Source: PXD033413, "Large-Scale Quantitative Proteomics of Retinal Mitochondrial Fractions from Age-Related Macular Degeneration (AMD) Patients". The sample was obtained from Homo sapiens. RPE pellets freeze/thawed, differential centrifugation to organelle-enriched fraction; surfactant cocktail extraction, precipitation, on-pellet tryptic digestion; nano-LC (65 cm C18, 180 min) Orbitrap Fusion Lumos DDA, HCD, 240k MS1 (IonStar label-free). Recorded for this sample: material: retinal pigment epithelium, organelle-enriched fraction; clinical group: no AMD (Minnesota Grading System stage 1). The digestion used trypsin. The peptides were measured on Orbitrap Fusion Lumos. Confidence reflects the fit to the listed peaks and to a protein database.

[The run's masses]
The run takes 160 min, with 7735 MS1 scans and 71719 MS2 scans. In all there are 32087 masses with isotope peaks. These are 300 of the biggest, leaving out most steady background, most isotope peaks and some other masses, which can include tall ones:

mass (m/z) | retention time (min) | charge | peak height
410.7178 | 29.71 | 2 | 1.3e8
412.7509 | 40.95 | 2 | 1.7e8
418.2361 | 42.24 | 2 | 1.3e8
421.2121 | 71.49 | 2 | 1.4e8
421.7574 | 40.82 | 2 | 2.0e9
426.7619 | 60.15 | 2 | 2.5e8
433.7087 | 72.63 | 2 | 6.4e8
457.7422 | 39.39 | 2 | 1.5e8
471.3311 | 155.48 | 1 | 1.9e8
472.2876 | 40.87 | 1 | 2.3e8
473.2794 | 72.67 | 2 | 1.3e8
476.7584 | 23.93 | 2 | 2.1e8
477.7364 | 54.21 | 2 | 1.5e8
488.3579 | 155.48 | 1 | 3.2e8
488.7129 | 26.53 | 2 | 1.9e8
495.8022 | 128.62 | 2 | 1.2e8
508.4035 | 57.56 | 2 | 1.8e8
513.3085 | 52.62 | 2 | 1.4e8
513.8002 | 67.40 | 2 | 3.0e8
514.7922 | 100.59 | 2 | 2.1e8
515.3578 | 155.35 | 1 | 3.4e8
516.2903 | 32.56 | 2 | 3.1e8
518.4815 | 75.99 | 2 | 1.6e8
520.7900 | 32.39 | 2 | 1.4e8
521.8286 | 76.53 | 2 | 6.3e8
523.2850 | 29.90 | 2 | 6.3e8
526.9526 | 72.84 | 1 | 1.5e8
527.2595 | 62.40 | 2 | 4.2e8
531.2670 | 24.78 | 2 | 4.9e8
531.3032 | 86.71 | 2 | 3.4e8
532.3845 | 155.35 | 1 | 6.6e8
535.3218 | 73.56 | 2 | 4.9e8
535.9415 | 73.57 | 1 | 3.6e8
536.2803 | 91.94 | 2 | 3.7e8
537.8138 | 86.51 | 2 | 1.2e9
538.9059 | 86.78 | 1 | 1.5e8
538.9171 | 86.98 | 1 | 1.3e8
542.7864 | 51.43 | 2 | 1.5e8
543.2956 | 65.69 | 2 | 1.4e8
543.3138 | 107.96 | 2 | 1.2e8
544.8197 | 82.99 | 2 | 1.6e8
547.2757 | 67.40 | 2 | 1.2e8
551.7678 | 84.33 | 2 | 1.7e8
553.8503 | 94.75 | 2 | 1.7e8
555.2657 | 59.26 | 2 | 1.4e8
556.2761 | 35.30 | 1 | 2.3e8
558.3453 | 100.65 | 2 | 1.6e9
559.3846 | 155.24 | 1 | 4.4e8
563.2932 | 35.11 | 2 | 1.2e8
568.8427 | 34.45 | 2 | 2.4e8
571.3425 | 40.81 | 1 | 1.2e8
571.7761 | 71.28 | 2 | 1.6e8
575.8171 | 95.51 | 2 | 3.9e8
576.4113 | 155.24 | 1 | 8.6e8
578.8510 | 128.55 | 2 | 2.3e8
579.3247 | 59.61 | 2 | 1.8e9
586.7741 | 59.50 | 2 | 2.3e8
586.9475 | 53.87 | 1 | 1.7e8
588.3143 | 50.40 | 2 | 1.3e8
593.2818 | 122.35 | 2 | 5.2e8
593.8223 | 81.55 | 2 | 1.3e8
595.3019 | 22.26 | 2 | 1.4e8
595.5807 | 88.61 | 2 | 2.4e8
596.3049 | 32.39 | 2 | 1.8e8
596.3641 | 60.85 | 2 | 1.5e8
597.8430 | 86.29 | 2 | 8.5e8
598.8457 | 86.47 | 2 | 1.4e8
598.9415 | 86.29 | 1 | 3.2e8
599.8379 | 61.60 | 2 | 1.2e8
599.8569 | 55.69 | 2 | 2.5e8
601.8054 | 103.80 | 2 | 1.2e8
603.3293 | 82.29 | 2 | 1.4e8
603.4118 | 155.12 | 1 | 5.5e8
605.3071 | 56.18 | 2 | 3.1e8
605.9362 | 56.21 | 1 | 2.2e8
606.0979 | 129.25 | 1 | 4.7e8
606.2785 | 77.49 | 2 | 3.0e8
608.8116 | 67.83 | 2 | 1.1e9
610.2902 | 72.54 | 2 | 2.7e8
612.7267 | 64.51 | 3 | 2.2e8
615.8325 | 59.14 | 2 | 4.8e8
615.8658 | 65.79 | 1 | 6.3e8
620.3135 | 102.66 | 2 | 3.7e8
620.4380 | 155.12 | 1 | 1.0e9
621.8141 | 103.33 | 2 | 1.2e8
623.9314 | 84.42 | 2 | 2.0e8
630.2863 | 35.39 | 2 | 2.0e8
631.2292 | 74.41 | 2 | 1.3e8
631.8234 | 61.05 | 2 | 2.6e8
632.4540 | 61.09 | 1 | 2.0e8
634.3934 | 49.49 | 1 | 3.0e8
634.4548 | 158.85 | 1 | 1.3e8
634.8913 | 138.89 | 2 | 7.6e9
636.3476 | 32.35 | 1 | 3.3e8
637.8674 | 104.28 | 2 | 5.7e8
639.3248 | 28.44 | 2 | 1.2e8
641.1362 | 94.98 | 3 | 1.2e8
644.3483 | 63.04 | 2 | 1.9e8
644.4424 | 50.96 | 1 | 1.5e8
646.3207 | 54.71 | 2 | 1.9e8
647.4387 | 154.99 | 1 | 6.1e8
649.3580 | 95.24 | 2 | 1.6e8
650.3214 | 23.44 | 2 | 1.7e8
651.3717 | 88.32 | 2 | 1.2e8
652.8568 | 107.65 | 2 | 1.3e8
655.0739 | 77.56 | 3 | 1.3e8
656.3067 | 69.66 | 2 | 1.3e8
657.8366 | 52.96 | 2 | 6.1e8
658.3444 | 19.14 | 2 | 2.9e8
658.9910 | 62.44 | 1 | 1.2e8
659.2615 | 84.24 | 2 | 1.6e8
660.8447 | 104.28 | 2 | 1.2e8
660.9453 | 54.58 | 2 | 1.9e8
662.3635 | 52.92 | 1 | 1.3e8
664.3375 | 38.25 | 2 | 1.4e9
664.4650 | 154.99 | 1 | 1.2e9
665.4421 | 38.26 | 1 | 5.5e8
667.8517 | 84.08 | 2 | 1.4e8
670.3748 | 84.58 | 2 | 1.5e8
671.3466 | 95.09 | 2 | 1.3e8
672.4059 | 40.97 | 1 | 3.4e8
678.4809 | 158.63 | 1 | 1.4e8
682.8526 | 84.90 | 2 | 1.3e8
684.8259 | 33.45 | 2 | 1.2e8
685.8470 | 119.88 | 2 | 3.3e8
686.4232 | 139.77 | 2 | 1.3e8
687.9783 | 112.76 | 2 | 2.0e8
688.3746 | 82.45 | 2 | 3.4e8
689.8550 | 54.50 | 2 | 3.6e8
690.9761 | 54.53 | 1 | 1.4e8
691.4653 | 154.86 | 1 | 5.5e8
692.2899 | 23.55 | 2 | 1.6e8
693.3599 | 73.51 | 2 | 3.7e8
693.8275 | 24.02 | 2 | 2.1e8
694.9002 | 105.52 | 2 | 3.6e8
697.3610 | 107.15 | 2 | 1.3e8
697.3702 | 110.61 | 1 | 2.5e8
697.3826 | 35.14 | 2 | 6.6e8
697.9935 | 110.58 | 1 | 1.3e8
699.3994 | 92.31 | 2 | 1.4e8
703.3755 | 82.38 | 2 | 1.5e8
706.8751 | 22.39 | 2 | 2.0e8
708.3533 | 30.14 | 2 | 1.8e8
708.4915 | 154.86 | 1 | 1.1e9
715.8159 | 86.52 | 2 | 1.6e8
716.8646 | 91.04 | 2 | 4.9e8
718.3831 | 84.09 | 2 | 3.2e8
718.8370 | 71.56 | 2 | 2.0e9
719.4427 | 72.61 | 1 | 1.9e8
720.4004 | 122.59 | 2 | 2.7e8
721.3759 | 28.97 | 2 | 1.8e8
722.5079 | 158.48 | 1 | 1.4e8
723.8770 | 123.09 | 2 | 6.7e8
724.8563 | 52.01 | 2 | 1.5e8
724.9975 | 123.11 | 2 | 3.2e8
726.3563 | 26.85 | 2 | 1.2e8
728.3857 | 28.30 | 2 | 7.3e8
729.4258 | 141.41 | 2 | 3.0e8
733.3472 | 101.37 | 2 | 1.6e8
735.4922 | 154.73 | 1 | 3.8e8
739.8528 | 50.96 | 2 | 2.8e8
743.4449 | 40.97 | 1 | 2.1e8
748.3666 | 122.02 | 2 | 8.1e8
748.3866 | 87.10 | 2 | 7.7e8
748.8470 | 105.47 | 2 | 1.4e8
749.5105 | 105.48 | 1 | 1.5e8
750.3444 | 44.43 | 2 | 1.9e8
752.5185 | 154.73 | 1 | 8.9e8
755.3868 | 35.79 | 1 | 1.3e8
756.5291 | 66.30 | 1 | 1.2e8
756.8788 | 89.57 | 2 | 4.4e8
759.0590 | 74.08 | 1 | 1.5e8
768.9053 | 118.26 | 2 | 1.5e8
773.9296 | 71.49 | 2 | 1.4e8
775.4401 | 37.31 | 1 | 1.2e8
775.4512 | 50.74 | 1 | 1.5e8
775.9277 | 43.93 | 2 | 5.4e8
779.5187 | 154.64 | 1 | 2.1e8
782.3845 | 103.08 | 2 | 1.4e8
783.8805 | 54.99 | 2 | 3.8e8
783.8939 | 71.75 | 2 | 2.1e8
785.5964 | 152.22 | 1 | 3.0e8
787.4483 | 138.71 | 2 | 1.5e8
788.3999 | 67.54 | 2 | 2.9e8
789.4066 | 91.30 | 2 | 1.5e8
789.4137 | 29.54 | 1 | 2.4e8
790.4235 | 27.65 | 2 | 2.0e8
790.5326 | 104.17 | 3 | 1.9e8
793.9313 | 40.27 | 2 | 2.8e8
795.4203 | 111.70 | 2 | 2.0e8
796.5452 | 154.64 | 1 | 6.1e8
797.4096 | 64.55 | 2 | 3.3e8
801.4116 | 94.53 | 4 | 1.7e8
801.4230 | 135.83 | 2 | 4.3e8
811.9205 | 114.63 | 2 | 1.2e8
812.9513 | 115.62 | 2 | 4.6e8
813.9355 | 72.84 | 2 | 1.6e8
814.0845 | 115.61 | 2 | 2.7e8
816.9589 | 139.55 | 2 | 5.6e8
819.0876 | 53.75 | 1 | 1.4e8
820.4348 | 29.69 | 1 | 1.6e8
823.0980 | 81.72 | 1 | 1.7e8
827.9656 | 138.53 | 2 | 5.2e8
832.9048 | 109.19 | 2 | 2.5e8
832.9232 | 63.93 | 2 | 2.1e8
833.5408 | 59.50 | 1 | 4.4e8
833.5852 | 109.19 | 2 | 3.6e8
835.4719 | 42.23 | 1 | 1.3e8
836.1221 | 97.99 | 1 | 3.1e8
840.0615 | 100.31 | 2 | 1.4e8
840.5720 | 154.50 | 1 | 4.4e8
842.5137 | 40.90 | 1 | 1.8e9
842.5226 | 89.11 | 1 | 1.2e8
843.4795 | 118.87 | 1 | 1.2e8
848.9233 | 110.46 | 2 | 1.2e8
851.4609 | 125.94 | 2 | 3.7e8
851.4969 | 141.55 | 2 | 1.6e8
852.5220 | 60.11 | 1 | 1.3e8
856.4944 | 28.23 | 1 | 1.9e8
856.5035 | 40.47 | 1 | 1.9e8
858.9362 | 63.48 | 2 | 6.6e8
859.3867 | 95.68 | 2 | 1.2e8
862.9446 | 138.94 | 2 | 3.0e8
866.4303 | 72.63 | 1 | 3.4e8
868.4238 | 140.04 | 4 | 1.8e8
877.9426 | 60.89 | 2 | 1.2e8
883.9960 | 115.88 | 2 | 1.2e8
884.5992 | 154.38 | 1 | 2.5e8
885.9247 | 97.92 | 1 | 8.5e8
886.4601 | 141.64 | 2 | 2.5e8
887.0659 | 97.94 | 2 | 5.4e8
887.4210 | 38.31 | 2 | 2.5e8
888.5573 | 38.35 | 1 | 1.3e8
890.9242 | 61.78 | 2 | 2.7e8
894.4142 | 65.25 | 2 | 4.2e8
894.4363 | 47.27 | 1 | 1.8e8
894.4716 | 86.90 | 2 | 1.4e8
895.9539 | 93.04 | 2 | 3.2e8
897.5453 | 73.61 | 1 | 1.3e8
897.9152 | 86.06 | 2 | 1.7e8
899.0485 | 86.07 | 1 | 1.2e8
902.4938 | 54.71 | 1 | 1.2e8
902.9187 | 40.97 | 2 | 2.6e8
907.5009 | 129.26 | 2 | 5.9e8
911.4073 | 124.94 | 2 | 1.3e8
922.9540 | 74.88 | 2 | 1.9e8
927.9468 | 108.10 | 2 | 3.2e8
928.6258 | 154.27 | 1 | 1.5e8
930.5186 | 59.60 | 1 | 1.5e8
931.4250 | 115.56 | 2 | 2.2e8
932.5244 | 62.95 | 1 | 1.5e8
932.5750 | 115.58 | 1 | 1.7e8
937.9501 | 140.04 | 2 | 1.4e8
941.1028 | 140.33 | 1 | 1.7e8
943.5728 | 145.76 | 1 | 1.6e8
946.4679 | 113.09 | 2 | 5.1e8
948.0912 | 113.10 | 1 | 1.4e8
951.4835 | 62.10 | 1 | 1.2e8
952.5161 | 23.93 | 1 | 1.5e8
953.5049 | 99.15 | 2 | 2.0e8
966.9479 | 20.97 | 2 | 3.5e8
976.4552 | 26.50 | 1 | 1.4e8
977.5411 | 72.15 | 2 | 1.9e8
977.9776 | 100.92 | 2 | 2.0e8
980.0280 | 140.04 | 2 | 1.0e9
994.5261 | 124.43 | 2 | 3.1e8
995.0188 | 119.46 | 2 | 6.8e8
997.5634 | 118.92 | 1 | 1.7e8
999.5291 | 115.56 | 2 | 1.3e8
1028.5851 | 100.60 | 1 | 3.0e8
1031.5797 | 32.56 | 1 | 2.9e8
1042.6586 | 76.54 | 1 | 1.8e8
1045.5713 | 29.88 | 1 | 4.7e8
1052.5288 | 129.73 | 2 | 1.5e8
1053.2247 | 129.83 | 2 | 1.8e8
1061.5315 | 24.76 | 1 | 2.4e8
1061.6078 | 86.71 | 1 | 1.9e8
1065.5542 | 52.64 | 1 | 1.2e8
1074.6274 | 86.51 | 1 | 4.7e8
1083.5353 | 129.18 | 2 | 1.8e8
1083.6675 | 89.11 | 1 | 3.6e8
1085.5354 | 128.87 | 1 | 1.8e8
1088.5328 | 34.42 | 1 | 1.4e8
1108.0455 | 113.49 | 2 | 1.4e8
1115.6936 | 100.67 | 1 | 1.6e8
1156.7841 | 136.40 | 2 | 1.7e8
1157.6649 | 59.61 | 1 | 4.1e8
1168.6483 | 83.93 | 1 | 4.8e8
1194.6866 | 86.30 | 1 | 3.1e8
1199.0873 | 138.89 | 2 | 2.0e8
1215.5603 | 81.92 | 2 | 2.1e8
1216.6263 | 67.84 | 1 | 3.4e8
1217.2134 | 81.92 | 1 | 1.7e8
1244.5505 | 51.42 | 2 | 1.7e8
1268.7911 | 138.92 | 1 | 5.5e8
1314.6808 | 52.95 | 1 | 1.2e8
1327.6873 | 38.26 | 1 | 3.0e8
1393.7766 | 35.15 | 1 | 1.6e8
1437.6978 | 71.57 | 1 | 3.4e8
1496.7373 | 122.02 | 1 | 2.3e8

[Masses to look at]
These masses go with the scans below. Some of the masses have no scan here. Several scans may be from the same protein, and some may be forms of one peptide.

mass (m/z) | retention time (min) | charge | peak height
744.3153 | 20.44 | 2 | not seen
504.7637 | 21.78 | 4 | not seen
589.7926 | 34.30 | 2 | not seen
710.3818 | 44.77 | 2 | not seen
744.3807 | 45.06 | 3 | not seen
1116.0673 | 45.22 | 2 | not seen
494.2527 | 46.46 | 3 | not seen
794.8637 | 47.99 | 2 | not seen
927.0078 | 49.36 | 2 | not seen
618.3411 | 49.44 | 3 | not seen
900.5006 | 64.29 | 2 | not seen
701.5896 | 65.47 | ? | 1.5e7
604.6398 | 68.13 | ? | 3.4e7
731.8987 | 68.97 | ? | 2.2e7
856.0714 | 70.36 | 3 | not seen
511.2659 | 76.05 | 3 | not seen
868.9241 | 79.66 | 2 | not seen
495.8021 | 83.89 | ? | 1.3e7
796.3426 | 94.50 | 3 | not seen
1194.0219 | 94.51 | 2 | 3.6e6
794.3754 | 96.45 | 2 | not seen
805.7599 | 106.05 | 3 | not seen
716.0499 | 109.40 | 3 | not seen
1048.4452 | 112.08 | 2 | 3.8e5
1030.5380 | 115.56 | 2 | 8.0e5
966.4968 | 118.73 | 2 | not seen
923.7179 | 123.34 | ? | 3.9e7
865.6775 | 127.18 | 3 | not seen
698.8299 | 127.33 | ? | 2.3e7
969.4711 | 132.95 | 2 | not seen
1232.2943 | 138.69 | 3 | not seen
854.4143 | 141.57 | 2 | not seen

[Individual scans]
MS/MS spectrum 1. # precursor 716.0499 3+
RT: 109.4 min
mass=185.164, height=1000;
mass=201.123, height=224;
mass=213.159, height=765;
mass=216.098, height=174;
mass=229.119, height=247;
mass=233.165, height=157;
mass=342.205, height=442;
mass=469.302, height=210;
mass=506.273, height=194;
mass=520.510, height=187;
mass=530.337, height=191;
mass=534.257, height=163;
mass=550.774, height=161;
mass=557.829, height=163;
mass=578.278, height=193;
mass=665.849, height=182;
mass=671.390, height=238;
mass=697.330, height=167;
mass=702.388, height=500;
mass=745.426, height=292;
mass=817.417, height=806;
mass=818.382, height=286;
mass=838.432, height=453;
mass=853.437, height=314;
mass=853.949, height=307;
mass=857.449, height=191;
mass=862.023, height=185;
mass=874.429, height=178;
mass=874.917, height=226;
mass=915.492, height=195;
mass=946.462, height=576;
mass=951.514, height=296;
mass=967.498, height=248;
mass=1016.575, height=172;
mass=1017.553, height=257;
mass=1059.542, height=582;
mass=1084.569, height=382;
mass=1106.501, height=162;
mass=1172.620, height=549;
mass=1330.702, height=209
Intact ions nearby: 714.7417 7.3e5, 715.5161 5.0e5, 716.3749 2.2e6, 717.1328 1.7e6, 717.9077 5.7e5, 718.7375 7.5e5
Peptide call: IVEVFGTEVLLEN(+0.98)GDINRK
P(correct): 99%
Other contenders: nothing close
Protein: Dephospho-CoA kinase domain-containing protein (DCAKD, Q8WVC6)
Peak identities: 185.164: a2 | 201.123: int VE-CO | 213.159: b2 | 229.119: int VE | 342.205: b3 | 530.337: y4 | 702.388: y6 | 817.417: y7 | 853.437: y15^2+ | 857.449: b8-H2O | 946.462: y8 | 967.498: y17^2+ | 1059.542: y9 | 1172.620: y10

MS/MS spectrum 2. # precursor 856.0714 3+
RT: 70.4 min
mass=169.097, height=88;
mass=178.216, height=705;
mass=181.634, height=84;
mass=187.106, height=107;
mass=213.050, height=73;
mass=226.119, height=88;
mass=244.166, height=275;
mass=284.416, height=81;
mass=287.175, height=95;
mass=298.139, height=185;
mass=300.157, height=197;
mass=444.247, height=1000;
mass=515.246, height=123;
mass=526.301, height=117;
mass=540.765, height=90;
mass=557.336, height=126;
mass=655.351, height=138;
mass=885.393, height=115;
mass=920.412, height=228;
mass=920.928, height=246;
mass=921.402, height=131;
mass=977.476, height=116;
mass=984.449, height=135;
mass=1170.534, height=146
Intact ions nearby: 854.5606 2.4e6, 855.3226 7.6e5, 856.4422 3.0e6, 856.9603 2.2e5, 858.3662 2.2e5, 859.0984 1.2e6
Peptide call: VSEANLIGTGTSEHWVDDEGPQPK
P(correct): 90%
Other contenders: nothing close
Protein: Neurogenic locus notch homolog protein 2 (NOTCH2, Q04721)
Peak identities: 169.097: b2-H2O | 187.106: b2 | 244.166: y2 | 298.139: b3-H2O | 526.301: y5 | 655.351: y6 | 885.393: y8 | 920.412: y17^2+ | 984.449: y9 | 1170.534: y10

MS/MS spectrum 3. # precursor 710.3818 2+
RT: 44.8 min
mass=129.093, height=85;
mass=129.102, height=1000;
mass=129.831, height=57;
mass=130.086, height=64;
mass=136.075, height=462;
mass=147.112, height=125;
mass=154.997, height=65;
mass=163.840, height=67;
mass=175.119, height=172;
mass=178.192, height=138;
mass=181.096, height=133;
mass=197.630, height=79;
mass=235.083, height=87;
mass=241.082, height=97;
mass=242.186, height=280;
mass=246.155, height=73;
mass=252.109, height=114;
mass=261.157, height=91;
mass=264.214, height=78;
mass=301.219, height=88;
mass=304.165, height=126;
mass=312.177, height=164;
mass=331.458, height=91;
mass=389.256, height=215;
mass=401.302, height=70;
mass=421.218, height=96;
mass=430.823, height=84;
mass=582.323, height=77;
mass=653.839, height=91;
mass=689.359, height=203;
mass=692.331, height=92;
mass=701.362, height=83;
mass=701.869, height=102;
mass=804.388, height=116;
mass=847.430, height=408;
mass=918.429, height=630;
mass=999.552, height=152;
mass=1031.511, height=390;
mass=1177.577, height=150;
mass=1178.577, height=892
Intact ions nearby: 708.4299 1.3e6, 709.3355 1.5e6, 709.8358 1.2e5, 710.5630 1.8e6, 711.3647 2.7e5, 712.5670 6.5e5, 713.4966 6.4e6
Peptide call: LKFLNDSEQVAR
P(correct): 99%
Other contenders: nothing close
Protein: Transmembrane and ubiquitin-like domain-containing protein 1 (TMUB1, Q9BVT8)
Peak identities: 175.119: y1 | 242.186: b2 | 246.155: y2 | 389.256: b3 | 653.839: y11^2+ | 689.359: y6 | 701.869: prec-NH3^2+ | 804.388: y7 | 918.429: y8 | 1031.511: y9 | 1178.577: y10

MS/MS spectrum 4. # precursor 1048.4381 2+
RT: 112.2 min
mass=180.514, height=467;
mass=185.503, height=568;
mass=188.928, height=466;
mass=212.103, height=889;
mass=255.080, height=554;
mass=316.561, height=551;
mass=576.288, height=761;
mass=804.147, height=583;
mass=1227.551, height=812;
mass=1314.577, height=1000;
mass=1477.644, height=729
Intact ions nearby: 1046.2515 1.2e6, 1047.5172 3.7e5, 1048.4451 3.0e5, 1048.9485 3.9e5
Peptide call: EDPNYYSYLEMDLQC(+57.02)R
P(correct): 90%
Other contenders: nothing close
Protein: Plexin-B2 (PLXNB2, O15031)
Peak identities: 212.103: int PN | 576.288: y4 | 1227.551: y9 | 1314.577: y10 | 1477.644: y11

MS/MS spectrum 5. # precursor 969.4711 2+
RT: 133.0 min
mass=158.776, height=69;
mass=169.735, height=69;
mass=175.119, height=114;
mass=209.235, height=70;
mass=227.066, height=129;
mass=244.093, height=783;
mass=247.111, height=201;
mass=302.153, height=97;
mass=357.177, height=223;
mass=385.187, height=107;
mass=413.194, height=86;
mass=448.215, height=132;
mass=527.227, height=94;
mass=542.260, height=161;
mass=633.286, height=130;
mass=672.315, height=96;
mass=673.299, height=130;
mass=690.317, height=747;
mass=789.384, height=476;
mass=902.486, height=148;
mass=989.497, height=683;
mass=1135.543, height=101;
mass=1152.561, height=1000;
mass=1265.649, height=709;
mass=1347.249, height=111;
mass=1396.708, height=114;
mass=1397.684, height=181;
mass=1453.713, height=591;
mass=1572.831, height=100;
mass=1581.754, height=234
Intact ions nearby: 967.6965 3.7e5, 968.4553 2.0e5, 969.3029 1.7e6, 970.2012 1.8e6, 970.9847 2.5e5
Peptide call: DQLQGMLYSLVGGQGSER
P(correct): 99%
Other contenders: nothing close
Protein: Protein sel-1 homolog 3 (SEL1L3, Q68CR1)
Peak identities: 175.119: y1 | 227.066: b2-NH3 | 244.093: b2 | 302.153: int GML | 357.177: b3 | 448.215: y4 | 542.260: b5 | 633.286: y6 | 672.315: y7-H2O | 673.299: b6 | 690.317: y7 | 789.384: y8 | 989.497: y10 | 1135.543: y11-NH3 | 1152.561: y11 | 1265.649: y12 | 1396.708: y13 | 1453.713: y14 | 1581.754: y15

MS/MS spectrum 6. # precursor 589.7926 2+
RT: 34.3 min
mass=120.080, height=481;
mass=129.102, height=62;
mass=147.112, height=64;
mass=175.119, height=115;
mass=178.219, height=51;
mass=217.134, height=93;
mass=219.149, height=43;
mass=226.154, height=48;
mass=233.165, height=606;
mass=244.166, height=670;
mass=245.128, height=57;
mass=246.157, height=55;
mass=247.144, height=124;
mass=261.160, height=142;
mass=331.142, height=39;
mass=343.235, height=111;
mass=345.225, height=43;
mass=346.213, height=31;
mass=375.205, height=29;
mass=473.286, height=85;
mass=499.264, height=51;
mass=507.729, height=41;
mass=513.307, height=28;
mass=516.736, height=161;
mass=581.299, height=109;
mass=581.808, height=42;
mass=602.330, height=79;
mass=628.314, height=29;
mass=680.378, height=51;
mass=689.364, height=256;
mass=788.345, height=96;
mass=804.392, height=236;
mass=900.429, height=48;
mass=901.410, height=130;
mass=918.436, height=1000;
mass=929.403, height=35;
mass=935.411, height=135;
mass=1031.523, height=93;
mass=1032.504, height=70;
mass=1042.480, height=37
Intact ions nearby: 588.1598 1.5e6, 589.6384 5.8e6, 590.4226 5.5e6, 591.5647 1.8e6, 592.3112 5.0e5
Relative to scan 3, this peptide measures about 241.18 Da lighter. Recurring here: that scan's y1, y2, y6, y7, y8 and y9.
Peptide call: FLNDSEQVAR
P(correct): 99%
Other contenders: nothing close
Protein: Transmembrane and ubiquitin-like domain-containing protein 1 (TMUB1, Q9BVT8)
Peak identities: 120.080: immonium F | 175.119: y1 | 233.165: a2 | 246.157: y2 | 261.160: b2 | 345.225: y3 | 375.205: b3 | 473.286: y4 | 602.330: y5 | 689.364: y6 | 804.392: y7 | 900.429: y8-H2O | 901.410: y8-NH3 | 918.436: y8 | 1031.523: y9

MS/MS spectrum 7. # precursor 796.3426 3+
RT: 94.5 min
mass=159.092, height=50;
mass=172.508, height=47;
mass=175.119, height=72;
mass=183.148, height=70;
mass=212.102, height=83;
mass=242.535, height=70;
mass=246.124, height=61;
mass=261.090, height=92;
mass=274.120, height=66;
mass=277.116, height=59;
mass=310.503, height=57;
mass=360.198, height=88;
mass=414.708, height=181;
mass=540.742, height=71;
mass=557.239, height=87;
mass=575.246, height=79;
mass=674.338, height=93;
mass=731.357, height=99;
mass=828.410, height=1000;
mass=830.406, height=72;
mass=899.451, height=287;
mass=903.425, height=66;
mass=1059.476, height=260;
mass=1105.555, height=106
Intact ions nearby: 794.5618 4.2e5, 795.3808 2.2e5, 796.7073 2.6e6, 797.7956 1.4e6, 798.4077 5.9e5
Peptide call: ESPNFESYTC(+57.02)LC(+57.02)APGWQGQR
P(correct): 90%
Other contenders: nothing close
Protein: Neurogenic locus notch homolog protein 2 (NOTCH2, Q04721)
Peak identities: 159.092: immonium W | 175.119: y1 | 212.102: int PN | 274.120: int C(+57.02)L | 277.116: int FE | 360.198: y3 | 414.708: y7^2+ | 557.239: b5-H2O | 575.246: b5 | 674.338: y5 | 731.357: y6 | 828.410: y7 | 899.451: y8 | 1059.476: y9

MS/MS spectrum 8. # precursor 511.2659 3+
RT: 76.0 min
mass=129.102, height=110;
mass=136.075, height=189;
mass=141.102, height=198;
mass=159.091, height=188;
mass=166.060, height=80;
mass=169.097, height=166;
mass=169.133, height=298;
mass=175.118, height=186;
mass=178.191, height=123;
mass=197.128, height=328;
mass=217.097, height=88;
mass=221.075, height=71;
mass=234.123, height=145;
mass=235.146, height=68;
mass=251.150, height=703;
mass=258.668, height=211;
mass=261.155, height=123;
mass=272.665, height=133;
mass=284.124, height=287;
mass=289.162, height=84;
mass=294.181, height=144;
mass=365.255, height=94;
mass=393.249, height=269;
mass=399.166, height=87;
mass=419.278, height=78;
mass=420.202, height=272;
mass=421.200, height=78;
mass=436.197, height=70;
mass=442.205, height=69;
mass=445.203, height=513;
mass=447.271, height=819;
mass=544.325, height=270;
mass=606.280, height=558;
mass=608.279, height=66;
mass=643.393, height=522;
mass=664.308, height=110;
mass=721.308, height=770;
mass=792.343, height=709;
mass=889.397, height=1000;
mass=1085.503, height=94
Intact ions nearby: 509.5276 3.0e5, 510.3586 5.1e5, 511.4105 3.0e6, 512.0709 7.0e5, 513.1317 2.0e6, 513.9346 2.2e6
Peptide call: LHPVPVPADWMNR
P(correct): 99%
Other contenders: nothing close
Protein: Neurogenic locus notch homolog protein 2 (NOTCH2, Q04721)
Peak identities: 141.102: int PA-CO | 159.091: immonium W | 169.097: int PA | 169.133: int PV-CO | 175.118: y1 | 197.128: int PV | 251.150: b2 | 272.665: b5^2+ | 284.124: int PAD | 289.162: y2 | 294.181: int PVP | 393.249: int PVPV | 419.278: a4 | 420.202: y3 | 436.197: y7-H2O^2+ | 445.203: y7^2+ | 447.271: b4 | 544.325: b5 | 606.280: y4 | 643.393: b6 | 721.308: y5 | 792.343: y6 | 889.397: y7

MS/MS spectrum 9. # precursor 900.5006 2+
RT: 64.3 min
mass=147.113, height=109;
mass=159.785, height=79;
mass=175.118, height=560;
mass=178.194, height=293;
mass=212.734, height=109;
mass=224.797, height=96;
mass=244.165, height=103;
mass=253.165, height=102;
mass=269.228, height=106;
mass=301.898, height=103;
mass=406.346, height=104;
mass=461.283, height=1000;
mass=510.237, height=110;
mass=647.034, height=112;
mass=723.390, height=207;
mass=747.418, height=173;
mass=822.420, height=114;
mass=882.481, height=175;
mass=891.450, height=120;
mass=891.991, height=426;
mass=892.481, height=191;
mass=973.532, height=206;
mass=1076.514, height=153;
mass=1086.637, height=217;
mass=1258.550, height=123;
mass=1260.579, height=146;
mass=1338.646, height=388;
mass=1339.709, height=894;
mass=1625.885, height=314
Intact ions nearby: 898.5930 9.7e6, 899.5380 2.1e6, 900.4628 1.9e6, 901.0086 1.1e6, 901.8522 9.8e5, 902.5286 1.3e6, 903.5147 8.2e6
Peptide call: SREVLELGQVLDTGKR
P(correct): 90%
Other contenders: nothing close
Protein: Protein canopy homolog 4 (CNPY4, Q8N129)
Peak identities: 175.118: y1 | 461.283: y4 | 891.991: prec-NH3^2+ | 973.532: y9 | 1086.637: y10 | 1339.709: b12 | 1625.885: b15

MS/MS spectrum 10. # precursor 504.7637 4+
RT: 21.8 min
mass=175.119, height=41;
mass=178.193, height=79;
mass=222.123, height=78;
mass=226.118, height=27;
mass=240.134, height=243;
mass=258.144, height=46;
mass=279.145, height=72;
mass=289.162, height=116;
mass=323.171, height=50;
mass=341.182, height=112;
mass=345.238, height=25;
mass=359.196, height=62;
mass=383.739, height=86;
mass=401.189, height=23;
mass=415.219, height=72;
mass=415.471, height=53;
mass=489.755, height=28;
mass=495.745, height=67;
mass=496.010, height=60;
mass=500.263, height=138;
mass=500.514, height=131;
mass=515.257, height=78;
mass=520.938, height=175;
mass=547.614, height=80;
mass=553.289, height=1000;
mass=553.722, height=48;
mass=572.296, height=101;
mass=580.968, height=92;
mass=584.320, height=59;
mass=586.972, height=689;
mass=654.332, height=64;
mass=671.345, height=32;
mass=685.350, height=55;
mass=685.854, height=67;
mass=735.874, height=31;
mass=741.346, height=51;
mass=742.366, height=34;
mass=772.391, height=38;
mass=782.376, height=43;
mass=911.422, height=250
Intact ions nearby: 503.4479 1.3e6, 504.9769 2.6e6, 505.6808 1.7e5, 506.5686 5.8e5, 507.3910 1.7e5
Peptide call: EKTPPRPQGQRPEPENR
P(correct): 99%
Other contenders: nothing close
Protein: E3 ubiquitin-protein ligase RNF185 (RNF185, Q96GF1)
Peak identities: 175.119: y1 | 226.118: int PQ | 240.134: b2-H2O | 258.144: b2 | 289.162: y2 | 341.182: b3-H2O | 359.196: b3 | 415.219: y14^4+ | 415.471: y14^4+ M+1 | 500.263: prec-H2O^4+ | 500.514: prec-NH3^4+ | 515.257: y4 | 520.938: y13^3+ | 586.972: y15^3+ | 654.332: y11^2+ | 741.346: y6 | 772.391: y13-NH3^2+

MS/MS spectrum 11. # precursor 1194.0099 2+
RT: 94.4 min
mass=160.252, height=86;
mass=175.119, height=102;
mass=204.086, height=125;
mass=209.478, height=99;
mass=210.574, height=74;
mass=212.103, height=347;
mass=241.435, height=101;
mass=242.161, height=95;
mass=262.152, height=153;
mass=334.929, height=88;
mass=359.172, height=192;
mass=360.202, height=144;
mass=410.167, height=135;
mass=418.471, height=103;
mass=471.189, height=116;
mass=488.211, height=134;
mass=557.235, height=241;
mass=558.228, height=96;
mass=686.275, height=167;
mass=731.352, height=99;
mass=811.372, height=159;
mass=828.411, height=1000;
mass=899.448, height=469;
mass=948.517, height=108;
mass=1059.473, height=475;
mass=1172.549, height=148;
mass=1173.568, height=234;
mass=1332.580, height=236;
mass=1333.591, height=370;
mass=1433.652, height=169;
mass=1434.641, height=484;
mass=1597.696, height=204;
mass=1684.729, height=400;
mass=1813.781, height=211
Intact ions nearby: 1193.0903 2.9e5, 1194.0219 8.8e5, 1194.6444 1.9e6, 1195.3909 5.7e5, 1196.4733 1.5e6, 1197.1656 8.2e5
The same neutral mass as scan 7, at another charge and at about the same time. Shared peaks include that scan's y1, y3, y6, y7, y8 and y9.
Peptide call: ESPNFESYTC(+57.02)LC(+57.02)APGWQGQR
P(correct): 90%
Other contenders: nothing close
Protein: Neurogenic locus notch homolog protein 2 (NOTCH2, Q04721)
Peak identities: 175.119: y1 | 212.103: int PN | 359.172: int PNF | 360.202: y3 | 410.167: b4-H2O | 488.211: int PNFE | 557.235: b5-H2O | 558.228: b5-NH3 | 686.275: b6-H2O | 731.352: y6 | 811.372: y7-NH3 | 828.411: y7 | 899.448: y8 | 1059.473: y9 | 1172.549: y10 | 1332.580: y11 | 1333.591: y11 M+1 | 1433.652: y12

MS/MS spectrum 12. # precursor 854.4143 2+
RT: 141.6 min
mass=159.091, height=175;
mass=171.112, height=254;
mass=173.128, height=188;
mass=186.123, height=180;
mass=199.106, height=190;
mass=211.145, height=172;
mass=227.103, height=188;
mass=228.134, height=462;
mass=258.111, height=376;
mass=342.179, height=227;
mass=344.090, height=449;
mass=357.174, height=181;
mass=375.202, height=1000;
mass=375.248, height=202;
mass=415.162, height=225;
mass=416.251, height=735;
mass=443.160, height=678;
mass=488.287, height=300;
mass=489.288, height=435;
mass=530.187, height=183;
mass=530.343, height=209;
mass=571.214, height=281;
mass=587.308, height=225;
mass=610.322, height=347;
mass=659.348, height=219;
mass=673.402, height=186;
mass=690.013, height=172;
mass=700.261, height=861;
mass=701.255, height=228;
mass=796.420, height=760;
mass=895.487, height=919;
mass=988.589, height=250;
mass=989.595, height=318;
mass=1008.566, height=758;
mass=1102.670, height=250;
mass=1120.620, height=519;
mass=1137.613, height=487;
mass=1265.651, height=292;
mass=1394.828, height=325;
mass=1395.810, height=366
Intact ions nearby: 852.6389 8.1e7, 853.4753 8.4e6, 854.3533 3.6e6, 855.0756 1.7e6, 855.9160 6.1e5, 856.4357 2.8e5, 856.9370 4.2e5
Peptide call: C(+39.99)AEVQEIVSVYASAAK
P(correct): 40%
Other contenders: nothing close
Protein: Protein sel-1 homolog 3 (SEL1L3, Q68CR1), if the peptide is right
Peak identities: 344.090: b3 | 357.174: int EVQ | 415.162: a4 | 443.160: b4 | 571.214: b5 | 610.322: y6 | 700.261: b6 | 796.420: y8 | 895.487: y9 | 1008.566: y10 | 1137.613: y11 | 1265.651: y12

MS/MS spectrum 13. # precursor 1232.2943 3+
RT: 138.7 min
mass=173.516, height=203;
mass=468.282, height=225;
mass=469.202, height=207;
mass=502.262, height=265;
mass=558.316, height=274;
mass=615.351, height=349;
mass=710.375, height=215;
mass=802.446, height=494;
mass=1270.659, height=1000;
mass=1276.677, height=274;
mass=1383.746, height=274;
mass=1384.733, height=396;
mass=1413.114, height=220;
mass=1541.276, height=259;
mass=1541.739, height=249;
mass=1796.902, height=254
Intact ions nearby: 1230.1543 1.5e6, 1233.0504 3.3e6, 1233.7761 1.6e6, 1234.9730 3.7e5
Peptide call: LPSVAFPTAMMPQQDGQVAQTILPAYHPFPASVGK
P(correct): 60%
Other contenders: nothing close
Protein: Neurogenic locus notch homolog protein 2 (NOTCH2, Q04721), if the peptide is right
Peak identities: 468.282: b5 | 469.202: int PQQD | 615.351: b6 | 802.446: y8 | 1270.659: y12 | 1383.746: y13

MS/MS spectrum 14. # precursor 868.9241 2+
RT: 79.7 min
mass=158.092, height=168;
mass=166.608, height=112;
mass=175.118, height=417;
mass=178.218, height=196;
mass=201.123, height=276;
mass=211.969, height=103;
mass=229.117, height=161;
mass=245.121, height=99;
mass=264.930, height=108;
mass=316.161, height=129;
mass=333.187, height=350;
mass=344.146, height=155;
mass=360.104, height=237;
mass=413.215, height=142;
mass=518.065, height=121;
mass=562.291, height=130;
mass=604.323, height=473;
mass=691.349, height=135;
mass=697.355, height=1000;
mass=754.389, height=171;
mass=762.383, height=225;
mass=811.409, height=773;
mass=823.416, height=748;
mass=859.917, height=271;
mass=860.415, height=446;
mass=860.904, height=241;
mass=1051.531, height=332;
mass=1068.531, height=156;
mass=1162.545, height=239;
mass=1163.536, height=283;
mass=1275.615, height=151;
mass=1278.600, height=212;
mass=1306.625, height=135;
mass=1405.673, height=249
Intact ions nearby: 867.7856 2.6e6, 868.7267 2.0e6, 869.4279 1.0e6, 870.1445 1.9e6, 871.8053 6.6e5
Peptide call: DLDADREVTFLEASR
P(correct): 99%
Other contenders: nothing close
Protein: Ras-related protein Rab-4A (RAB4A, P20338)
Peak identities: 158.092: y1-NH3 | 175.118: y1 | 201.123: a2 | 229.117: b2 | 245.121: y2-NH3 | 316.161: y3-NH3 | 333.187: y3 | 344.146: b3 | 604.323: y10^2+ | 697.355: y12^2+ | 811.409: y14^2+ | 859.917: prec-H2O^2+ | 860.415: prec-NH3^2+ | 1051.531: y9 | 1275.615: b11

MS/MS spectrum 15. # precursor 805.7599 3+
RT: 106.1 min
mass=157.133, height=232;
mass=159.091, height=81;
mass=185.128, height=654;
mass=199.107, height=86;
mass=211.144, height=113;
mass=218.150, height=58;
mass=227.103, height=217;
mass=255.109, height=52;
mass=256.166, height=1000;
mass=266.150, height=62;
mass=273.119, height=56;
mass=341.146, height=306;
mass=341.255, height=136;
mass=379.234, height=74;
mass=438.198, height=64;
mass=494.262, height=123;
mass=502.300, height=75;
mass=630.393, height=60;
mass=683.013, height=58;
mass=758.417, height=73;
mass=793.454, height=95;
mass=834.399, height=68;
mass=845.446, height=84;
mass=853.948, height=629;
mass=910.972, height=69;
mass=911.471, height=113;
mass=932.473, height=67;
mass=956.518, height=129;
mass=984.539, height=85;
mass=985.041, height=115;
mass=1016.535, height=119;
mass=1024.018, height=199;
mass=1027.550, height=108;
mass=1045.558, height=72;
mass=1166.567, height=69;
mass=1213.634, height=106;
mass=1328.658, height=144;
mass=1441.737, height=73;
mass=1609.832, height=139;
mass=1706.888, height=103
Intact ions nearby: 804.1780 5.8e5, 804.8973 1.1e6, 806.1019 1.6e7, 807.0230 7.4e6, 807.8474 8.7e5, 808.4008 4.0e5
Peptide call: LAALPENPPAIDWAYYKANVAK
P(correct): 99%
Other contenders: nothing close
Protein: ATP synthase peripheral stalk subunit d, mitochondrial (ATP5PD, O75947)
Peak identities: 157.133: a2 | 159.091: immonium W | 185.128: b2 | 199.107: int PE-CO | 211.144: int LP | 218.150: y2 | 227.103: int PE | 256.166: b3 | 266.150: int PPA | 341.146: int PEN | 379.234: int PPAI | 438.198: int PENP | 494.262: int PPAID | 502.300: y5 | 630.393: y6 | 793.454: y7 | 853.948: y15^2+ | 910.972: y16^2+ | 911.471: y16^2+ M+1 | 956.518: y8 | 1024.018: y18^2+ | 1027.550: y9 | 1213.634: y10 | 1328.658: y11 | 1441.737: y12 | 1609.832: y14 | 1706.888: y15

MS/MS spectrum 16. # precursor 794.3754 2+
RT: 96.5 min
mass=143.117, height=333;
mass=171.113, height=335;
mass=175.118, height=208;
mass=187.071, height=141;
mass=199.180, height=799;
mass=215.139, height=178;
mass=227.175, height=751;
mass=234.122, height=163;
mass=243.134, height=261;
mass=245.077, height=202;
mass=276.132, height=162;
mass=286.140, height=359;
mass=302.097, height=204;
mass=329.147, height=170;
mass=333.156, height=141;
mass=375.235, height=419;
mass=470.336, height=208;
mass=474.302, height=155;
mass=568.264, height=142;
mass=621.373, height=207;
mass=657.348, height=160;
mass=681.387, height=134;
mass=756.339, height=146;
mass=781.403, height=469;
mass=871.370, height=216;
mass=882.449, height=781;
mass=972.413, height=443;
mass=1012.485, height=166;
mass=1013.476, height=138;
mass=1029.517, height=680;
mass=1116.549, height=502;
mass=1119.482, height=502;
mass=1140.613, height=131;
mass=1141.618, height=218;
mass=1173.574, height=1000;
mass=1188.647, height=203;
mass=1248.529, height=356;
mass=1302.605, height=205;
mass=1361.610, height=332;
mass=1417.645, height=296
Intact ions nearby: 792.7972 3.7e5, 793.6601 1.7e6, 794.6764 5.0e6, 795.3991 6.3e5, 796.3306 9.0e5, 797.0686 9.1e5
Peptide call: VADEGSFTC(+57.02)FVSIR
P(correct): 99%
Other contenders: nothing close
Protein: CD276 antigen (CD276, Q5ZPR3)
Peak identities: 143.117: a2 | 171.113: b2 | 175.118: y1 | 187.071: int AD | 245.077: int DE | 286.140: b3 | 302.097: int DEG | 375.235: y3 | 474.302: y4 | 621.373: y5 | 781.403: y6 | 882.449: y7 | 1012.485: y8-NH3 | 1029.517: y8 | 1116.549: y9 | 1173.574: y10 | 1302.605: y11 | 1417.645: y12
Probable second peptide in the scan: LLLEFTDTSYEEK, 2+, precursor 794.39. Ions: 227.175: b2 | 568.264: y4 | 756.339: y6 | 871.370: y7 | 972.413: y8 | 1119.482: y9 | 1248.529: y10 | 1361.610: y11

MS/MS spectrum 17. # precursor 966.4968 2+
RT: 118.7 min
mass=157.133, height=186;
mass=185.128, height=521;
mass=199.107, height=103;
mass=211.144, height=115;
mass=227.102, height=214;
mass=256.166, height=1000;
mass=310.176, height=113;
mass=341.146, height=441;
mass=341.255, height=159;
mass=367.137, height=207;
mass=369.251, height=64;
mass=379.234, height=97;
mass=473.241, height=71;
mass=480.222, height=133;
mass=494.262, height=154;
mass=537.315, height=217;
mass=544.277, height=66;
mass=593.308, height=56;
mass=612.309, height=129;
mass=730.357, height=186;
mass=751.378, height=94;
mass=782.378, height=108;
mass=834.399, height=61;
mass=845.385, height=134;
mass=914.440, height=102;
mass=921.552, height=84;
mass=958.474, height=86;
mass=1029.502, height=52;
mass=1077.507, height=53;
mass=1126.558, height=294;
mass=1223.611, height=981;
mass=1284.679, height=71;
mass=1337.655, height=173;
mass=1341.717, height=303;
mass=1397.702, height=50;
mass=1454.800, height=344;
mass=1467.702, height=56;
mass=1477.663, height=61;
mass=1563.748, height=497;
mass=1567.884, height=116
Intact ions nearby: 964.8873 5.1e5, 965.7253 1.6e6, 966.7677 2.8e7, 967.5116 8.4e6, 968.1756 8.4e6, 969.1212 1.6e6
Relative to scan 15, this peptide measures about 483.28 Da lighter. Recurring here: that scan's b2 and b3. Shifted by that mass: scan 15's y7 to 310.176 (y2 here), y8 to 473.241 (y3 here), y9 to 544.277 (y4 here), y10 to 730.357 (y5 here), y11 to 845.385 (y6 here).
Peptide call: LAALPENPPAIDWAYYK
P(correct): 99%
Other contenders: nothing close
Protein: ATP synthase peripheral stalk subunit d, mitochondrial (ATP5PD, O75947)
Peak identities: 157.133: a2 | 185.128: b2 | 199.107: int PE-CO | 211.144: int LP | 227.102: int PE | 256.166: b3 | 310.176: y2 | 341.146: int PEN | 341.255: a4 | 369.251: b4 | 379.234: int PPAI | 473.241: y3 | 494.262: int PPAID | 544.277: y4 | 612.309: y10^2+ | 730.357: y5 | 782.378: y13^2+ | 845.385: y6 | 958.474: y7 | 1029.502: y8 | 1126.558: y9 | 1223.611: y10 | 1337.655: y11 | 1563.748: y13

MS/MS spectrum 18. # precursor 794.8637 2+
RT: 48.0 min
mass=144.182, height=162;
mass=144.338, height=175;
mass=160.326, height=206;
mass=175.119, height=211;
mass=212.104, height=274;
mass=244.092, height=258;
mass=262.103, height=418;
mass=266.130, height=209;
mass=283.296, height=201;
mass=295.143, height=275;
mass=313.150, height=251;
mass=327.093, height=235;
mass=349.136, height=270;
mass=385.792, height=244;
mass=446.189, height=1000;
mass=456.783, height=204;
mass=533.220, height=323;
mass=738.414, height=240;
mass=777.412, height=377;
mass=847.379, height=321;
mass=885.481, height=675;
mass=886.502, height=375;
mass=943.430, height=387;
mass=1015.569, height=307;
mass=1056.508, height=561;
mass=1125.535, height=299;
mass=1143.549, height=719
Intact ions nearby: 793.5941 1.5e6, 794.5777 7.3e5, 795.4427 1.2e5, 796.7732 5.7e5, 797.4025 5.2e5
Peptide call: HYGLTEAGNISPSQD
P(correct): 90%
Other contenders: nothing close
Protein: Spermatogenesis-associated protein 20 (SPATA20, Q8TB22)
Peak identities: 244.092: y2-H2O | 262.103: y2 | 295.143: int PSQ-H2O | 313.150: int PSQ | 349.136: y3 | 446.189: y4 | 533.220: y5 | 943.430: b9 | 1056.508: b10 | 1125.535: b11-H2O | 1143.549: b11

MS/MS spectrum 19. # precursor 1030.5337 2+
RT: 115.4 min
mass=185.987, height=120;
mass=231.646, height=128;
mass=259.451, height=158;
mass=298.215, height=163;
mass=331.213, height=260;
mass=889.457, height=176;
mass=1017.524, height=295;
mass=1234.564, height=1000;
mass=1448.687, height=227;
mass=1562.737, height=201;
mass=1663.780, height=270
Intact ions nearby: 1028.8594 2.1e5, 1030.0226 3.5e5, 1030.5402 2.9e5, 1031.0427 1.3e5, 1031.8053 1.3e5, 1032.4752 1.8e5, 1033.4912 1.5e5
Peptide call: ALLVTNTLGC(+57.02)GALMAAGDGVR
P(correct): 90%
Other contenders: nothing close
Protein: Mpv17-like protein 2 (MPV17L2, Q567V2)
Peak identities: 298.215: b3 | 331.213: y3 | 889.457: y9 | 1017.524: y11 | 1234.564: y13 | 1448.687: y15 | 1562.737: y16 | 1663.780: y17

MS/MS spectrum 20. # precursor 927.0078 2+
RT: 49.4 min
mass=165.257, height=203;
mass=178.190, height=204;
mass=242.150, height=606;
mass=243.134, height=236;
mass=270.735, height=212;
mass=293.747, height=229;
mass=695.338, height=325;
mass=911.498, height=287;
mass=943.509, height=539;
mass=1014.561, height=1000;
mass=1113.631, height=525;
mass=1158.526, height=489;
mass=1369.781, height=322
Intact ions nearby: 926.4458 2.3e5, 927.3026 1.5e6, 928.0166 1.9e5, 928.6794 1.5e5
Peptide call: LQLEQQVATGPALDNKK
P(correct): 90%
Other contenders: nothing close
Protein: Plexin-B2 (PLXNB2, O15031)
Peak identities: 242.150: b2 | 243.134: int LE | 943.509: y9 | 1014.561: y10 | 1113.631: y11

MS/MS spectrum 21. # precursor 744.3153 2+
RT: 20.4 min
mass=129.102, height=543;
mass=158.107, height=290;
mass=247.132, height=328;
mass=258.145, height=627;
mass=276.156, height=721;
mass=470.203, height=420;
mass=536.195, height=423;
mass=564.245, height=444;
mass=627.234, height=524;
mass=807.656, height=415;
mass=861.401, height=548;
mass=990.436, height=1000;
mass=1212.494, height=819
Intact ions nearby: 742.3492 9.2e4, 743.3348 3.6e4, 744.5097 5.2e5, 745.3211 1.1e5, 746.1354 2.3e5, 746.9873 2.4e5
Peptide call: GSESHELNEGGDEK
P(correct): 90%
Other contenders: nothing close
Protein: F-actin-uncapping protein LRRC16A (CARMIL1, Q5VZK9)
Peak identities: 129.102: y1-H2O | 258.145: y2-H2O | 276.156: y2 | 564.245: y10^2+ | 627.234: b6 | 861.401: y8 | 990.436: y9 | 1212.494: b12

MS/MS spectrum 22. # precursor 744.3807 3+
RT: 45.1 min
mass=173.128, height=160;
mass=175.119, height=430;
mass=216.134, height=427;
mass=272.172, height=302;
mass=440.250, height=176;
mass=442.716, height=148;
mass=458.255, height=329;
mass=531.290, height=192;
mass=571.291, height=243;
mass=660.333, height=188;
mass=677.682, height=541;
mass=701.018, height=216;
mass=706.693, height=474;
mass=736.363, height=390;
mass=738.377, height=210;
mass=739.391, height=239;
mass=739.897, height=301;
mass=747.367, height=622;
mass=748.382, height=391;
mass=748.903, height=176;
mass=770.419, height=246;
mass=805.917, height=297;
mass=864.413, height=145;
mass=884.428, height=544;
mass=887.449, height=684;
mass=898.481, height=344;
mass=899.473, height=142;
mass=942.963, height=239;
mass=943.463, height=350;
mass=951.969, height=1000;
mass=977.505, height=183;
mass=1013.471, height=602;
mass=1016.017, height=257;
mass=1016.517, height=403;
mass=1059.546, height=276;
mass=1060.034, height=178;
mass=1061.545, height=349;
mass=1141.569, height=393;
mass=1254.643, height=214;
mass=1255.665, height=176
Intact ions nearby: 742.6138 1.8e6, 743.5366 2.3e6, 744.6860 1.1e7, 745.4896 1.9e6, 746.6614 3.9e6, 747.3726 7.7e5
Peptide call: LSKEYDQLLKEHSELQDR
P(correct): 99%
Other contenders: nothing close
Protein: B-cell receptor-associated protein 29 (BCAP29, Q9UHQ4)
Peak identities: 173.128: a2 | 175.119: y1 | 216.134: int SK | 440.250: b4-H2O | 442.716: y7^2+ | 458.255: b4 | 531.290: y4 | 571.291: y9^2+ | 660.333: y5 | 677.682: y16^3+ | 706.693: y17^3+ | 736.363: b6 | 738.377: prec-H2O^3+ | 739.391: y12-H2O^2+ | 739.897: y12-NH3^2+ | 747.367: y6 | 805.917: y13^2+ | 864.413: b7 | 884.428: y7 | 887.449: y14^2+ | 898.481: b15-H2O^2+ | 942.963: y15-H2O^2+ | 943.463: y15-NH3^2+ | 951.969: y15^2+ | 977.505: b8 | 1013.471: y8 | 1016.017: y16^2+ | 1016.517: y16^2+ M+1 | 1059.546: y17^2+ | 1141.569: y9 | 1254.643: y10

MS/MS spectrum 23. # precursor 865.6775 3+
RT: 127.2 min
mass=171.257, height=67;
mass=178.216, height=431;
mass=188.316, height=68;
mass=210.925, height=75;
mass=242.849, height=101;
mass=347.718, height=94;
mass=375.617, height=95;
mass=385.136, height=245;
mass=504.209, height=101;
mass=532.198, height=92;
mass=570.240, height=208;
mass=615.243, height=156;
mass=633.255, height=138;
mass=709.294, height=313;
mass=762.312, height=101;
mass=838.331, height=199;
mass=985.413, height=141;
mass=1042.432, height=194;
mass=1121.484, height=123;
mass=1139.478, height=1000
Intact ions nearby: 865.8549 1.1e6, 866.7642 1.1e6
Peptide call: (-17.03)-QTGDFTFEC(+57.02)NC(+57.02)LPGFEGSTC(+57.02)ER
P(correct): 90%
Other contenders: nothing close
Protein: Neurogenic locus notch homolog protein 2 (NOTCH2, Q04721)
Peak identities: 385.136: b4 | 504.209: a5 | 532.198: b5 | 570.240: y10^2+ | 615.243: b6-H2O | 633.255: b6 | 709.294: y6 | 762.312: b7-H2O | 838.331: y7 | 985.413: y8 | 1042.432: y9 | 1121.484: y10-H2O | 1139.478: y10

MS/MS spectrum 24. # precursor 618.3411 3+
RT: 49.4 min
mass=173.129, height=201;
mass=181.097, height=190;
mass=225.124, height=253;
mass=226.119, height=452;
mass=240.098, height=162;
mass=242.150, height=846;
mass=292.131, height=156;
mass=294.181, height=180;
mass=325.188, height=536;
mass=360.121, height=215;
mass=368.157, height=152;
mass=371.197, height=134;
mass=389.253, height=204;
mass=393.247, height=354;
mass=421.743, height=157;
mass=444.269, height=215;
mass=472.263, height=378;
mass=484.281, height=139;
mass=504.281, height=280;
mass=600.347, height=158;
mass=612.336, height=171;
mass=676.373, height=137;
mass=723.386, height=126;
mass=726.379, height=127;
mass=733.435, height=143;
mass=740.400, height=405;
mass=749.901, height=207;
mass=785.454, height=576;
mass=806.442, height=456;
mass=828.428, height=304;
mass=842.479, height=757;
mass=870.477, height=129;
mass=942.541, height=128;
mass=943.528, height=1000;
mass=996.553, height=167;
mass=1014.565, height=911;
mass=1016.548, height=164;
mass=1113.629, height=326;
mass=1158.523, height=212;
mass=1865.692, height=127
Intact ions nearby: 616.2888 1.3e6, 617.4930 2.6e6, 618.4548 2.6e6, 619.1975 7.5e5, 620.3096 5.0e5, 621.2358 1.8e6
The same neutral mass as scan 20, in a different charge state and at about the same time. Shared peaks include scan 20's b2, y9, y10 and y11.
Peptide call: LQLEQQVATGPALDNKK
P(correct): 99%
Other contenders: nothing close
Protein: Plexin-B2 (PLXNB2, O15031)
Peak identities: 225.124: b2-NH3 | 226.119: int GPA | 242.150: b2 | 371.197: int QLE | 389.253: y3 | 421.743: y8^2+ | 472.263: y9^2+ | 484.281: b4 | 504.281: y4 | 600.347: y5-NH3 | 612.336: b5 | 676.373: y13-H2O^2+ | 740.400: b6 | 749.901: y14^2+ | 785.454: y7 | 806.442: y15^2+ | 842.479: y8 | 870.477: y16^2+ | 943.528: y9 | 996.553: y10-H2O | 1014.565: y10 | 1113.629: y11

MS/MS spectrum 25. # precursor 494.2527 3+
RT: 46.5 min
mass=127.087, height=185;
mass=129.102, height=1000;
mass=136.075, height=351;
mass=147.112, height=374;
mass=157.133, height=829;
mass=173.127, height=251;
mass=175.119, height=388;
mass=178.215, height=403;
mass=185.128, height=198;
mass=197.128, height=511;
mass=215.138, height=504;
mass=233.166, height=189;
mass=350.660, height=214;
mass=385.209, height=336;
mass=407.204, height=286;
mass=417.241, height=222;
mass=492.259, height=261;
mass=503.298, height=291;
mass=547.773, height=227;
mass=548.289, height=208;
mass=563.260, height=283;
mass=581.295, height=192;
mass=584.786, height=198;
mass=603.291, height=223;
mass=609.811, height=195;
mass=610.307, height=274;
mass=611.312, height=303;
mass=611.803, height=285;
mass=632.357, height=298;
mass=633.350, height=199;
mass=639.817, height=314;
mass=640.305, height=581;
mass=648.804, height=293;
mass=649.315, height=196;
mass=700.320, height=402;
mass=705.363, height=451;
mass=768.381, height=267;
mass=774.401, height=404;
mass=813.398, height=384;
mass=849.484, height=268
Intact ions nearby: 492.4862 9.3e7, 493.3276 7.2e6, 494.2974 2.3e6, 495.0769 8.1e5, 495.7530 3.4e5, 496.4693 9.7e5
Peptide call: ALQGDYKDVVNMK
P(correct): 90%
Other contenders: nothing close
Protein: Transmembrane and coiled-coil domain-containing protein 3 (TMCO3, Q6UWJ1)
Peak identities: 129.102: y1-H2O | 136.075: immonium Y | 147.112: y1 | 157.133: a2 | 185.128: b2 | 584.786: y10^2+ | 640.305: y11-NH3^2+ | 705.363: y6

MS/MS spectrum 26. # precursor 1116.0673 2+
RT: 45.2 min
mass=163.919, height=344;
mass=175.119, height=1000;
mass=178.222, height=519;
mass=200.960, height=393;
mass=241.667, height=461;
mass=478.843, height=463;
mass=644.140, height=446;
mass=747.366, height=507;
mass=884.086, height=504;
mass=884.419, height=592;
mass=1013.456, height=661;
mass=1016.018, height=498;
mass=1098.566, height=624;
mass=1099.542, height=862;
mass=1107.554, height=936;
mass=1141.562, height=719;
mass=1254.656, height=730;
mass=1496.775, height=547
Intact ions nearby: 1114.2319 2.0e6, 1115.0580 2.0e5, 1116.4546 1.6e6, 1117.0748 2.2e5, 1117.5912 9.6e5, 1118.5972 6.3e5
The same neutral mass as scan 22, in a different charge state and at about the same time. The peaks in common include that scan's y1, y6, y7, y8, y9, y10 and y16^2+.
Peptide call: LSKEYDQLLKEHSELQDR
P(correct): 90%
Other contenders: nothing close
Protein: B-cell receptor-associated protein 29 (BCAP29, Q9UHQ4)
Peak identities: 175.119: y1 | 747.366: y6 | 884.419: y7 | 1013.456: y8 | 1016.018: y16^2+ | 1107.554: prec-NH3^2+ | 1141.562: y9 | 1254.656: y10

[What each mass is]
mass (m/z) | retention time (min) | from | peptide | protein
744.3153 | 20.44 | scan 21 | GSESHELNEGGDEK | CARMIL1
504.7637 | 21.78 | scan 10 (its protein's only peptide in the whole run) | EKTPPRPQGQRPEPENR | RNF185 (rests on one peptide)
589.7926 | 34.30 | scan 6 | FLNDSEQVAR | TMUB1
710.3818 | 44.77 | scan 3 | LKFLNDSEQVAR | TMUB1
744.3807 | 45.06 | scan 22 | LSKEYDQLLKEHSELQDR | BCAP29
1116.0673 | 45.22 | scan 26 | LSKEYDQLLKEHSELQDR | BCAP29
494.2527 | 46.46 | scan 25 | ALQGDYKDVVNMK | TMCO3
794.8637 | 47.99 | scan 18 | HYGLTEAGNISPSQD | SPATA20
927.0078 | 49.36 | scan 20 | LQLEQQVATGPALDNKK | PLXNB2
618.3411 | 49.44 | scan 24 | LQLEQQVATGPALDNKK | PLXNB2
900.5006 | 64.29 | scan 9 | SREVLELGQVLDTGKR | CNPY4
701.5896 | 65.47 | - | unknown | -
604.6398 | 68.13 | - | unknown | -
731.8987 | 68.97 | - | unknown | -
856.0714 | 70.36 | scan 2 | VSEANLIGTGTSEHWVDDEGPQPK | NOTCH2
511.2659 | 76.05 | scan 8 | LHPVPVPADWMNR | NOTCH2
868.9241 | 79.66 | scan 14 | DLDADREVTFLEASR | RAB4A
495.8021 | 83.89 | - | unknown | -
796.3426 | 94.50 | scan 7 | ESPNFESYTC(+57.02)LC(+57.02)APGWQGQR | NOTCH2
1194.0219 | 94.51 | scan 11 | ESPNFESYTC(+57.02)LC(+57.02)APGWQGQR | NOTCH2
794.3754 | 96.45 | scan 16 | VADEGSFTC(+57.02)FVSIR | CD276
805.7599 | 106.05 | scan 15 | LAALPENPPAIDWAYYKANVAK | ATP5PD
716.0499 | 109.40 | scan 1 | IVEVFGTEVLLEN(+0.98)GDINRK | DCAKD
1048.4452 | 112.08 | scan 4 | EDPNYYSYLEMDLQC(+57.02)R | PLXNB2
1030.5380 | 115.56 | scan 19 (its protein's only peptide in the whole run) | ALLVTNTLGC(+57.02)GALMAAGDGVR | MPV17L2 (rests on one peptide)
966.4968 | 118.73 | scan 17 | LAALPENPPAIDWAYYK | ATP5PD
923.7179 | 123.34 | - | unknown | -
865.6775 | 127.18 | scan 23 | (-17.03)-QTGDFTFEC(+57.02)NC(+57.02)LPGFEGSTC(+57.02)ER | NOTCH2
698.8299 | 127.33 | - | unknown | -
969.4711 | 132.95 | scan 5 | DQLQGMLYSLVGGQGSER | SEL1L3
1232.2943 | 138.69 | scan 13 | LPSVAFPTAMMPQQDGQVAQTILPAYHPFPASVGK (uncertain) | NOTCH2, if the peptide is right
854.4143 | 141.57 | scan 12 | C(+39.99)AEVQEIVSVYASAAK (only a guess) | SEL1L3, if the peptide is right

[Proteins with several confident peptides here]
- Scans 2, 7, 8, 11 and 23: 4 peptides of Neurogenic locus notch homolog protein 2 (NOTCH2, Q04721). These scans cover residues 238-259, 850-869, 1744-1767 and 2244-2256 of its 2471 residues. Scan 13 may belong here too.
- Scans 3 and 6: 2 peptides of Transmembrane and ubiquitin-like domain-containing protein 1 (TMUB1, Q9BVT8). These scans cover residues 107-118 of its 246 residues.
- Scans 4, 20 and 24: 2 peptides of Plexin-B2 (PLXNB2, O15031). These scans cover residues 61-77 and 252-267 of its 1838 residues.
- Scans 15 and 17: 2 peptides of ATP synthase peripheral stalk subunit d, mitochondrial (ATP5PD, O75947). These scans cover residues 42-63 of its 161 residues.